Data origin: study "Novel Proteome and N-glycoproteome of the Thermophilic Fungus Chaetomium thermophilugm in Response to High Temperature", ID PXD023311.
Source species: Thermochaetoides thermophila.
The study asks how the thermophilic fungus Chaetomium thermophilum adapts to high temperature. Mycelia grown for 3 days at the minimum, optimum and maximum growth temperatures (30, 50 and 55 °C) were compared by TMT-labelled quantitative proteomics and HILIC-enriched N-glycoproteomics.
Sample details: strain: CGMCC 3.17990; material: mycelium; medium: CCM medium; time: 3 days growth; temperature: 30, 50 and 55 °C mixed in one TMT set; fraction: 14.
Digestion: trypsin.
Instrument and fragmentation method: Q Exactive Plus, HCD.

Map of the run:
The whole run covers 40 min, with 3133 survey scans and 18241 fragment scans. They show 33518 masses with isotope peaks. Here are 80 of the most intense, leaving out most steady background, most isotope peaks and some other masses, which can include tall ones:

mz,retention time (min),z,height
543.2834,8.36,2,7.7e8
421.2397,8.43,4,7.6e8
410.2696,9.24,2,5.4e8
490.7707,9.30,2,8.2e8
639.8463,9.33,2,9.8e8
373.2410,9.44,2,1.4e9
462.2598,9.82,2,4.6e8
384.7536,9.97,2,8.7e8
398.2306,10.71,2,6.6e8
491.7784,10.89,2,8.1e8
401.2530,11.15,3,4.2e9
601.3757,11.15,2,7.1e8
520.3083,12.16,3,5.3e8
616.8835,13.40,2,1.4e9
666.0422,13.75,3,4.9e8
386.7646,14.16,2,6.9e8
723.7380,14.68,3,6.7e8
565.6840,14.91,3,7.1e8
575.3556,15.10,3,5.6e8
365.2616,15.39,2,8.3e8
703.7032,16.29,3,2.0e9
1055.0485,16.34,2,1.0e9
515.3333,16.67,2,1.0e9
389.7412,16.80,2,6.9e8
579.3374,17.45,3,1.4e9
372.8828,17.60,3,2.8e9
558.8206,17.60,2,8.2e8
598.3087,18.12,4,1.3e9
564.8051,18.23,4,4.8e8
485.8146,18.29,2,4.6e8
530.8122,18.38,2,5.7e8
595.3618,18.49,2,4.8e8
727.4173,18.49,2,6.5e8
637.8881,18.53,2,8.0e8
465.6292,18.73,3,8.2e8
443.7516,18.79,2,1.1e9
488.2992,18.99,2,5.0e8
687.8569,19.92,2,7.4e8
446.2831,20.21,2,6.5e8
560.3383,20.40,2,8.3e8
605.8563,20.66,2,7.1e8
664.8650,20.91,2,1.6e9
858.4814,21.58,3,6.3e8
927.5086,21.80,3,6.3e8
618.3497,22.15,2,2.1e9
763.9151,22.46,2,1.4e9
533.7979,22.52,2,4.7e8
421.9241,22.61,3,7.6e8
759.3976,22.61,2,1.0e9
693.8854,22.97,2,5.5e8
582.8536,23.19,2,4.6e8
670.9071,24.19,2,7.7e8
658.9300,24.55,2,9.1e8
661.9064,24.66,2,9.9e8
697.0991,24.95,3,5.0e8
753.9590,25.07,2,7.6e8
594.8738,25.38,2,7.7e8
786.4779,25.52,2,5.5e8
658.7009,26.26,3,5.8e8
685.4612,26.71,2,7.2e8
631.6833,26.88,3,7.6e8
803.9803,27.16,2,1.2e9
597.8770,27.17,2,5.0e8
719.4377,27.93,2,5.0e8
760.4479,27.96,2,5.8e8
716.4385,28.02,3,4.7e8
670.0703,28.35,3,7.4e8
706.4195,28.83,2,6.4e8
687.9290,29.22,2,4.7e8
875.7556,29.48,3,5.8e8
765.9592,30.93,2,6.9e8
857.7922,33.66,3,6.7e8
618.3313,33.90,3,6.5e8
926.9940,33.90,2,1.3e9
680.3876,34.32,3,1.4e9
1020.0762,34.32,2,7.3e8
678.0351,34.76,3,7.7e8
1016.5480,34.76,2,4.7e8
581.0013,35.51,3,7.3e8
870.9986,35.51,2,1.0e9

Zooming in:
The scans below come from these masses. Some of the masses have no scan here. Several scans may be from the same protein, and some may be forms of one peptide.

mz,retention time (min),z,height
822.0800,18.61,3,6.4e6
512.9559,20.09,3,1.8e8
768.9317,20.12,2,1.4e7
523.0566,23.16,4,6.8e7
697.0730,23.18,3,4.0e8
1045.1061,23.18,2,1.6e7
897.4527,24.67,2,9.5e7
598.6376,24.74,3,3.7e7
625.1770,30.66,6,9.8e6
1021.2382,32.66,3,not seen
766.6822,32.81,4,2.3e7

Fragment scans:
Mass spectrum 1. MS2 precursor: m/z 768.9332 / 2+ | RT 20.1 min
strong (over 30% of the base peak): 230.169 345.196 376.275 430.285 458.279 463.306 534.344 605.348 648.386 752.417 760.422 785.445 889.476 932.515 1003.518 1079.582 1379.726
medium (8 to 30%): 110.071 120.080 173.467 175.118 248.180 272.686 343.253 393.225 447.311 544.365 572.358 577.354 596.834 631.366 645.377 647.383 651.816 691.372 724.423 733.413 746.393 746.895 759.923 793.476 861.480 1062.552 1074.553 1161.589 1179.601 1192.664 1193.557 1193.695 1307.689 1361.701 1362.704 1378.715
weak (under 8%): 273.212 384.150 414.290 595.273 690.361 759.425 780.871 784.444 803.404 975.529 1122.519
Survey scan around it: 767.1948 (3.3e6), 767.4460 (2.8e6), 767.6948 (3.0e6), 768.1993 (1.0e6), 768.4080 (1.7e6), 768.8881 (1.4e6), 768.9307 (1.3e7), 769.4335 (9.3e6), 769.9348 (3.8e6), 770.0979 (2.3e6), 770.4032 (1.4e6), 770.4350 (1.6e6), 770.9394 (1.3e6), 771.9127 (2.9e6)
Assignments: 376.275 y1+, 463.306 y2+, 534.344 y3+, 648.386 y4+, 785.445 y5+, 393.225 y5++, 932.515 y6+, 1079.582 y7+, 1192.664 y8+, 596.834 y8++, 345.196 b1+, 458.279 b2+, 605.348 b3+, 752.417 b4+, 889.476 b5+, 1003.518 b6+, 1074.553 b7+, 1161.589 b8+, 1062.552 y7-NH3+, 430.285 a2+, 577.354 a3+, 724.423 a4+, 861.480 a5+, 975.529 a6+, 759.923 prec-H2O++, 760.422 prec-NH3++, 110.071 H immonium, 120.080 F immonium, 230.169 tag ion
Peptide: [+229.1629]-DIFFHNASK[+229.1629] (0.99)
From: Carboxylic ester hydrolase (CTHT_0020750, G0S3E7, Chaetomium thermophilum)

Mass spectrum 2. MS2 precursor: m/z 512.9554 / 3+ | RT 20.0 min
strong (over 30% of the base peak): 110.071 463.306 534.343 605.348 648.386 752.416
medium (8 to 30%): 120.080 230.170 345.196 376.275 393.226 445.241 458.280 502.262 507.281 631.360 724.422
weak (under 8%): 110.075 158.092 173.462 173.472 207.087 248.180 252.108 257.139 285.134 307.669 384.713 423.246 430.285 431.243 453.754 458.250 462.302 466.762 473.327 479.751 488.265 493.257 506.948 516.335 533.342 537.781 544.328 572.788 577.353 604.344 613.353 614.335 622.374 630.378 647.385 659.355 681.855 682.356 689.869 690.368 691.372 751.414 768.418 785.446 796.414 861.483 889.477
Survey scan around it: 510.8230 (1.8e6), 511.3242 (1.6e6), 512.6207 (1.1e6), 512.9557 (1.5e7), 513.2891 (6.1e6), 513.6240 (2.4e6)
Same neutral mass as scan 1, in a different charge state and at about the same time. Shared peaks include that scan's b4+, b5+, y1+, y2+, y3+, y4+, y5+ and y5++.
Assignments: 376.275 y1+, 463.306 y2+, 534.343 y3+, 648.386 y4+, 785.446 y5+, 393.226 y5++, 466.762 y6++, 345.196 b1+, 458.280 b2+, 605.348 b3+, 752.416 b4+, 889.477 b5+, 445.241 b5++, 502.262 b6++, 537.781 b7++, 516.335 y3-H2O+, 630.378 y4-H2O+, 631.360 y4-NH3+, 768.418 y5-NH3+, 384.713 y5-NH3++, 458.250 y6-NH3++, 493.257 b6-H2O++, 572.788 b8-NH3++, 430.285 a2+, 577.353 a3+, 724.422 a4+, 861.483 a5+, 506.948 prec-H2O+++, 507.281 prec-NH3+++, 252.108 int(HN), 257.139 int(FH-CO), 285.134 int(FH), 110.071 H immonium, 120.080 F immonium, 230.170 tag ion
Peptide: [+229.1629]-DIFFHNASK[+229.1629] (0.99)
From: Carboxylic ester hydrolase (CTHT_0020750, G0S3E7, Chaetomium thermophilum)

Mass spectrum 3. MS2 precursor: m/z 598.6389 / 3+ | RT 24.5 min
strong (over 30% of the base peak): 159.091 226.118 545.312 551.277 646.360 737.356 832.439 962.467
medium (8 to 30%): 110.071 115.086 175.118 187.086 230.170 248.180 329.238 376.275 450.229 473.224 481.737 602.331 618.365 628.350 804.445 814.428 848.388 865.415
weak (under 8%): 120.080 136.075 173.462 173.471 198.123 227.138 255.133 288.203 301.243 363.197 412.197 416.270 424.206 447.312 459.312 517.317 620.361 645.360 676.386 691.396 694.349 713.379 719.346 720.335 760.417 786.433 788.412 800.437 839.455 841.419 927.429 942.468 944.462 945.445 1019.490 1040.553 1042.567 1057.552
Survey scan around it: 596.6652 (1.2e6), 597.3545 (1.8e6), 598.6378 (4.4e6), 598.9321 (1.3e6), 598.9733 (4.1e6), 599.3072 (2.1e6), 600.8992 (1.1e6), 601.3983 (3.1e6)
Assignments: 175.118 y1+, 363.197 y3+, 450.229 y4+, 551.277 y5+, 737.356 y6+, 865.415 y7+, 962.467 y8+, 481.737 y8++, 329.238 b1+, 416.270 b2+, 545.312 b3+, 646.360 b4+, 832.439 b5+, 1057.552 b7+, 719.346 y6-H2O+, 720.335 y6-NH3+, 848.388 y7-NH3+, 424.206 y7-H2O++, 944.462 y8-H2O+, 945.445 y8-NH3+, 473.224 y8-NH3++, 628.350 b4-H2O+, 814.428 b5-H2O+, 301.243 a1+, 517.317 a3+, 618.365 a4+, 804.445 a5+, 198.123 int(PQ-CO), 226.118 int(PQ), 412.197 int(WPQ), 159.091 W immonium, 230.170 tag ion
Peptide: [+229.1629]-VSETWPQWTSSTR (0.99)
From: Carboxylic ester hydrolase (CTHT_0020750, G0S3E7, Chaetomium thermophilum)

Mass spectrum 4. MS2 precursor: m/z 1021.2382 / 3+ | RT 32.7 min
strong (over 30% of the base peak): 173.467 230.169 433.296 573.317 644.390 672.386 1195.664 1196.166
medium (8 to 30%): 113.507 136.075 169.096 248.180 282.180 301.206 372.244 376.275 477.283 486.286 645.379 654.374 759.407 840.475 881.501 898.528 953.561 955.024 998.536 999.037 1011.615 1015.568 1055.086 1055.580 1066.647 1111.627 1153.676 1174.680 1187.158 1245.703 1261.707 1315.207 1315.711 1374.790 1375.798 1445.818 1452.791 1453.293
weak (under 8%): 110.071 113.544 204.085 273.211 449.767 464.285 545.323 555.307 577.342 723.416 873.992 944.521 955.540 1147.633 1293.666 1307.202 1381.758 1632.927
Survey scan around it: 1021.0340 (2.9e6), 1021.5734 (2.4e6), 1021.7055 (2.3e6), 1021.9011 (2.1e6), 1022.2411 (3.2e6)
Assignments: 376.275 y1+, 433.296 y2+, 645.379 y4+, 898.528 y6+, 449.767 y6++, 1011.615 y7+, 1174.680 y8+, 1261.707 y9+, 1374.790 y10+, 1445.818 y11+, 723.416 y11++, 955.024 y15++, 998.536 y16++, 1055.086 y17++, 1111.627 y18++, 1195.664 y20++, 301.206 b1+, 372.244 b2+, 486.286 b3+, 573.317 b4+, 672.386 b5+, 840.475 b7+, 953.561 b8+, 1066.647 b9+, 1153.676 b10+, 1315.207 b23++, 881.501 y6-NH3+, 1187.158 y20-NH3++, 555.307 b4-H2O+, 654.374 b5-H2O+, 273.211 a1+, 545.323 a4+, 644.390 a5+, 1015.568 prec-NH3+++, 169.096 int(PA), 282.180 int(PAI), 136.075 Y immonium, 230.169 tag ion, 999.037 y16++ isotope, 1055.580 y17++ isotope, 1196.166 y20++ isotope, 1315.711 b23++ isotope, 1375.798 y10+ isotope
Peptide: [+229.1629]-AANSVPAILSYNSVALSYLPRPDGK[+229.1629] (0.99)
From: Carboxylic ester hydrolase (CTHT_0020750, G0S3E7, Chaetomium thermophilum)

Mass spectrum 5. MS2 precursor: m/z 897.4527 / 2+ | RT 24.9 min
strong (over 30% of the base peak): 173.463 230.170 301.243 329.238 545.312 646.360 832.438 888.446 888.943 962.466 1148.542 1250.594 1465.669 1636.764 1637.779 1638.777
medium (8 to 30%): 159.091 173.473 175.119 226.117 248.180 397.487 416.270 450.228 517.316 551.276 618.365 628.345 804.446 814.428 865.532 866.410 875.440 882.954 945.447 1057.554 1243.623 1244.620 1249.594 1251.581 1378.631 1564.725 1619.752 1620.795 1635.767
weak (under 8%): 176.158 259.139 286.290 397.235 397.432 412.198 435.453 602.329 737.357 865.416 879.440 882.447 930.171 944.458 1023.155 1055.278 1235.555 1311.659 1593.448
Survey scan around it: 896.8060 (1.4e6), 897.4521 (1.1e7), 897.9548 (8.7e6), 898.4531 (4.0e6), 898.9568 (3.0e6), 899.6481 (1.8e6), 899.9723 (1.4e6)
Same neutral mass as scan 3, in a different charge state and at about the same time. The peaks in common include that scan's b5+, b7+, y1+, y4+, y5+, y6+, y7+ and y8+.
Assignments: 175.119 y1+, 450.228 y4+, 551.276 y5+, 737.357 y6+, 865.416 y7+, 962.466 y8+, 1148.542 y9+, 1249.594 y10+, 1378.631 y11+, 1465.669 y12+, 329.238 b1+, 416.270 b2+, 545.312 b3+, 646.360 b4+, 832.438 b5+, 1057.554 b7+, 1243.623 b8+, 259.139 y2-NH3+, 944.458 y8-H2O+, 945.447 y8-NH3+, 628.345 b4-H2O+, 814.428 b5-H2O+, 301.243 a1+, 517.316 a3+, 618.365 a4+, 804.446 a5+, 888.446 prec-H2O++, 888.943 prec-NH3++, 226.117 int(PQ), 412.198 int(WPQ), 159.091 W immonium, 230.170 tag ion, 1244.620 b8+ isotope, 1250.594 y10+ isotope
Peptide: [+229.1629]-VSETWPQWTSSTR (0.99)
From: Carboxylic ester hydrolase (CTHT_0020750, G0S3E7, Chaetomium thermophilum)

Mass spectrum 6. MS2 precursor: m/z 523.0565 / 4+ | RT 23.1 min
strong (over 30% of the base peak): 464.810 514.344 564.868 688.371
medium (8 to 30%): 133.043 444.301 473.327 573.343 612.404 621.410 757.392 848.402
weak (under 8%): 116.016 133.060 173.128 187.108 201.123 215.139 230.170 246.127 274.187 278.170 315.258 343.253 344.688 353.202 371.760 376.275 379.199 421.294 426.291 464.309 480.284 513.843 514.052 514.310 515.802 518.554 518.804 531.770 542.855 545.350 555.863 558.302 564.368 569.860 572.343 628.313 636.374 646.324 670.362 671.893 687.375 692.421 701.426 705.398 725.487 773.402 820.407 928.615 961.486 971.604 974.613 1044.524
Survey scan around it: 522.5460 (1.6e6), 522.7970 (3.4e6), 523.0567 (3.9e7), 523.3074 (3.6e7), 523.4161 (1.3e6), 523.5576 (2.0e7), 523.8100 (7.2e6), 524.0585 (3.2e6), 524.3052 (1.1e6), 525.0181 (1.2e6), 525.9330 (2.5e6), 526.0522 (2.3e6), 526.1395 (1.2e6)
Assignments: 376.275 y1+, 473.327 y2+, 371.760 y4++, 421.294 y5++, 928.615 y6+, 464.810 y6++, 514.344 y7++, 564.868 y8++, 621.410 y9++, 701.426 y10++, 343.253 b1+, 444.301 b2+, 573.343 b3+, 688.371 b4+, 848.402 b5+, 961.486 b6+, 612.404 y3-NH3+, 725.487 y4-NH3+, 555.863 y8-H2O++, 692.421 y10-H2O++, 426.291 b2-H2O+, 670.362 b4-H2O+, 1044.524 b7-H2O+, 315.258 a1+, 545.350 a3+, 820.407 a5+, 518.554 prec-H2O++++, 518.804 prec-NH3++++, 173.128 int(TV-CO), 187.108 int(VS), 201.123 int(TV), 215.139 int(LT), 133.043 C(cam) immonium, 230.170 tag ion
Peptide: [+229.1629]-ITEDC[+57.0215]LTVSVIRPK[+229.1629] (0.99)
From: Carboxylic ester hydrolase (CTHT_0020750, G0S3E7, Chaetomium thermophilum)

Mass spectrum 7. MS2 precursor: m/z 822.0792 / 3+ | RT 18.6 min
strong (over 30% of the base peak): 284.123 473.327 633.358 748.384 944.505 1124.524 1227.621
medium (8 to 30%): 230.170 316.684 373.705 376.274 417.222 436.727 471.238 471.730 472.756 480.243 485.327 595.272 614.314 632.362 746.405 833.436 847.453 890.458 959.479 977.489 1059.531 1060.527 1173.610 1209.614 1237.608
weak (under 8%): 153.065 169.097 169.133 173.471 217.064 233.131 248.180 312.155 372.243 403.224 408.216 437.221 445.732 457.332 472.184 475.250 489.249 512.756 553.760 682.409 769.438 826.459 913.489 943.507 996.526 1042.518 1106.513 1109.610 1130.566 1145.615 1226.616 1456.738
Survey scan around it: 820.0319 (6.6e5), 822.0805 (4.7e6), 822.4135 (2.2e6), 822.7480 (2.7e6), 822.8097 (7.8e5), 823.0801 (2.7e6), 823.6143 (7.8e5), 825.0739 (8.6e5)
Assignments: 376.274 y1+, 473.327 y2+, 633.358 y3+, 748.384 y4+, 847.453 y5+, 944.505 y6+, 472.756 y6++, 1059.531 y7+, 1130.566 y8+, 1227.621 y9+, 614.314 y9++, 372.243 b2+, 485.327 b3+, 632.362 b4+, 746.405 b5+, 833.436 b6+, 890.458 b7+, 977.489 b8+, 1124.524 b9+, 1237.608 b10+, 1209.614 y9-H2O+, 682.409 b5-CH4SO+, 769.438 b6-CH4SO+, 826.459 b7-CH4SO+, 913.489 b8-CH4SO+, 959.479 b8-H2O+, 1060.527 b9-CH4SO+, 1106.513 b9-H2O+, 1173.610 b10-CH4SO+, 457.332 a3+, 169.097 int(PA), 284.123 int(PAD), 312.155 int(DPV), 472.184 int(PVDC[+57.0215]), 480.243 int(PADPV), 595.272 int(PADPVD), 230.170 tag ion
Peptide: [+229.1629]-AAIM[+15.9949]NSGSM[+15.9949]IPADPVDC[+57.0215]PK[+229.1629] (0.99)
From: Carboxylic ester hydrolase (CTHT_0020750, G0S3E7, Chaetomium thermophilum)

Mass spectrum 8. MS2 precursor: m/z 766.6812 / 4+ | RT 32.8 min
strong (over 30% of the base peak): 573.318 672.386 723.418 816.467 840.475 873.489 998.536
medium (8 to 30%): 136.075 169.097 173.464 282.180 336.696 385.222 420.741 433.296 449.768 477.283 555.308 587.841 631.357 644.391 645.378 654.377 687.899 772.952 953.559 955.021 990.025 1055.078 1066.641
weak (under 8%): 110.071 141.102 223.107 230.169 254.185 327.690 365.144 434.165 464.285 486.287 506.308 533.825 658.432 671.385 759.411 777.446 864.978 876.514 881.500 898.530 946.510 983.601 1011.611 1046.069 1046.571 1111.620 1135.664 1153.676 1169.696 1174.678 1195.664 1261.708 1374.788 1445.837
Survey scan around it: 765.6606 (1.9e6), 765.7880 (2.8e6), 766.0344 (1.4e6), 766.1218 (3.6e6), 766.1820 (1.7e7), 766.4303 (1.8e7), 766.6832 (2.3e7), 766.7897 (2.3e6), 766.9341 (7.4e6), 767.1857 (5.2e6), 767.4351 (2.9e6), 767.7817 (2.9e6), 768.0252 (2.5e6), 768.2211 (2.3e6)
Assignments: 433.296 y2+, 645.378 y4+, 898.530 y6+, 449.768 y6++, 1011.611 y7+, 506.308 y7++, 1174.678 y8+, 587.841 y8++, 1261.708 y9+, 631.357 y9++, 1374.788 y10+, 687.899 y10++, 1445.837 y11+, 723.418 y11++, 772.952 y12++, 816.467 y13++, 873.489 y14++, 955.021 y15++, 998.536 y16++, 1055.078 y17++, 1111.620 y18++, 1195.664 y20++, 486.287 b3+, 573.318 b4+, 672.386 b5+, 840.475 b7+, 953.559 b8+, 1066.641 b9+, 1153.676 b10+, 881.500 y6-NH3+, 864.978 y14-NH3++, 946.510 y15-NH3++, 990.025 y16-NH3++, 1046.069 y17-H2O++, 1046.571 y17-NH3++, 555.308 b4-H2O+, 654.377 b5-H2O+, 1135.664 b10-H2O+, 644.391 a5+, 141.102 int(PA-CO), 169.097 int(PA), 282.180 int(PAI), 365.144 int(SYN), 136.075 Y immonium, 230.169 tag ion
Peptide: [+229.1629]-AANSVPAILSYNSVALSYLPRPDGK[+229.1629] selected as M+2 (0.99)
From: Carboxylic ester hydrolase (CTHT_0020750, G0S3E7, Chaetomium thermophilum)

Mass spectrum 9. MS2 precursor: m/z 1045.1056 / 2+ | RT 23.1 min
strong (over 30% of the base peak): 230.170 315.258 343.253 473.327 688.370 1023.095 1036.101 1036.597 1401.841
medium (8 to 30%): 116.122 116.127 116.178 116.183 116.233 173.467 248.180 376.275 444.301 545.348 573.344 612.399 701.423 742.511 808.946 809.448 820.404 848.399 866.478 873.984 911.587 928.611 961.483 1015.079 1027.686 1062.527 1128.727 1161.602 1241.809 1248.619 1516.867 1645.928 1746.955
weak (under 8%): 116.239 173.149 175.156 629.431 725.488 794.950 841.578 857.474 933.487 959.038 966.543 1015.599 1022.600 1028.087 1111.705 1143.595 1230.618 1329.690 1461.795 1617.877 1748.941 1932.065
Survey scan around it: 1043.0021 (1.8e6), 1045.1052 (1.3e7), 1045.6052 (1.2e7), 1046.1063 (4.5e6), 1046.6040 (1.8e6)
The same neutral mass as scan 6, at another charge and at about the same time. The peaks in common include scan 6's b3+, b4+, b5+, b6+, y1+, y2+, y6+ and y10++.
Assignments: 376.275 y1+, 473.327 y2+, 629.431 y3+, 742.511 y4+, 841.578 y5+, 928.611 y6+, 1027.686 y7+, 1128.727 y8+, 1241.809 y9+, 1401.841 y10+, 701.423 y10++, 1516.867 y11+, 1746.955 y13+, 873.984 y13++, 343.253 b1+, 444.301 b2+, 573.344 b3+, 688.370 b4+, 848.399 b5+, 961.483 b6+, 1062.527 b7+, 1161.602 b8+, 808.946 b12++, 857.474 b13++, 612.399 y3-NH3+, 725.488 y4-NH3+, 911.587 y6-NH3+, 1111.705 y8-NH3+, 1143.595 b8-H2O+, 1230.618 b9-H2O+, 1329.690 b10-H2O+, 315.258 a1+, 545.348 a3+, 820.404 a5+, 933.487 a6+, 1036.101 prec-H2O++, 1036.597 prec-NH3++, 230.170 tag ion, 809.448 b12++ isotope
Peptide: [+229.1629]-ITEDC[+57.0215]LTVSVIRPK[+229.1629] (0.99)
From: Carboxylic ester hydrolase (CTHT_0020750, G0S3E7, Chaetomium thermophilum)

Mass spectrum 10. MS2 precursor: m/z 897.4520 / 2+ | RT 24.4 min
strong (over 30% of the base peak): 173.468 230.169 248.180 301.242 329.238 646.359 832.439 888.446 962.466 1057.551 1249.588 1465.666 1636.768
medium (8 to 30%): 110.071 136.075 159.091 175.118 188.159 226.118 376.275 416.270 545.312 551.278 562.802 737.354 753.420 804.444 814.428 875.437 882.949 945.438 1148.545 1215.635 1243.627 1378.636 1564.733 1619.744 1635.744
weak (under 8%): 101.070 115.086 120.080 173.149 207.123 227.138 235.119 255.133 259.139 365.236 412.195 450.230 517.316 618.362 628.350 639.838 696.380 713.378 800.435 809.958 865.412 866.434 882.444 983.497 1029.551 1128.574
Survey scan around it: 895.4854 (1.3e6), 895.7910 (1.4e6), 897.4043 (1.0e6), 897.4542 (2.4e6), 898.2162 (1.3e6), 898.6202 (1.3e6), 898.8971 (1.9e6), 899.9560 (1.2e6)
Same precursor as scan 5. The peaks in common include scan 5's y5+, y6+, y7+, y8+, y9+, y10+, y11+ and y12+.
Assignments: 175.118 y1+, 450.230 y4+, 551.278 y5+, 737.354 y6+, 865.412 y7+, 962.466 y8+, 1148.545 y9+, 1249.588 y10+, 1378.636 y11+, 1465.666 y12+, 329.238 b1+, 416.270 b2+, 545.312 b3+, 646.359 b4+, 832.439 b5+, 1057.551 b7+, 1243.627 b8+, 259.139 y2-NH3+, 945.438 y8-NH3+, 628.350 b4-H2O+, 814.428 b5-H2O+, 301.242 a1+, 517.316 a3+, 618.362 a4+, 804.444 a5+, 1029.551 a7+, 1215.635 a8+, 888.446 prec-H2O++, 226.118 int(PQ), 412.195 int(WPQ), 101.070 Q immonium, 159.091 W immonium, 230.169 tag ion
Peptide: [+229.1629]-VSETWPQWTSSTR (0.99)
From: Carboxylic ester hydrolase (CTHT_0020750, G0S3E7, Chaetomium thermophilum)

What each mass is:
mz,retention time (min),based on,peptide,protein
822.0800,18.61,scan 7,[+229.1629]-AAIM[+15.9949]NSGSM[+15.9949]IPADPVDC[+57.0215]PK[+229.1629],Carboxylic ester hydrolase (G0S3E7)
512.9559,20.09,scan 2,[+229.1629]-DIFFHNASK[+229.1629],Carboxylic ester hydrolase (G0S3E7)
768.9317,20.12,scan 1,[+229.1629]-DIFFHNASK[+229.1629],Carboxylic ester hydrolase (G0S3E7)
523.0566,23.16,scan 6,[+229.1629]-ITEDC[+57.0215]LTVSVIRPK[+229.1629],Carboxylic ester hydrolase (G0S3E7)
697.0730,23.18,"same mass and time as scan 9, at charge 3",[+229.1629]-ITEDC[+57.0215]LTVSVIRPK[+229.1629],Carboxylic ester hydrolase (G0S3E7)
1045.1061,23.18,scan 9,[+229.1629]-ITEDC[+57.0215]LTVSVIRPK[+229.1629],Carboxylic ester hydrolase (G0S3E7)
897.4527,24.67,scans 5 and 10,[+229.1629]-VSETWPQWTSSTR,Carboxylic ester hydrolase (G0S3E7)
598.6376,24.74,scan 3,[+229.1629]-VSETWPQWTSSTR,Carboxylic ester hydrolase (G0S3E7)
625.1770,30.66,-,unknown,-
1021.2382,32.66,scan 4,[+229.1629]-AANSVPAILSYNSVALSYLPRPDGK[+229.1629],Carboxylic ester hydrolase (G0S3E7)
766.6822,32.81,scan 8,[+229.1629]-AANSVPAILSYNSVALSYLPRPDGK[+229.1629] selected as M+2,Carboxylic ester hydrolase (G0S3E7)

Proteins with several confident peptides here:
- Scans 1, 2, 3, 4, 5, 6, 7, 8, 9 and 10: 5 peptides of Carboxylic ester hydrolase (CTHT_0020750, G0S3E7, Chaetomium thermophilum). These scans cover residues 123-136, 266-284, 319-343, 394-402 and 530-542 of its 576 residues.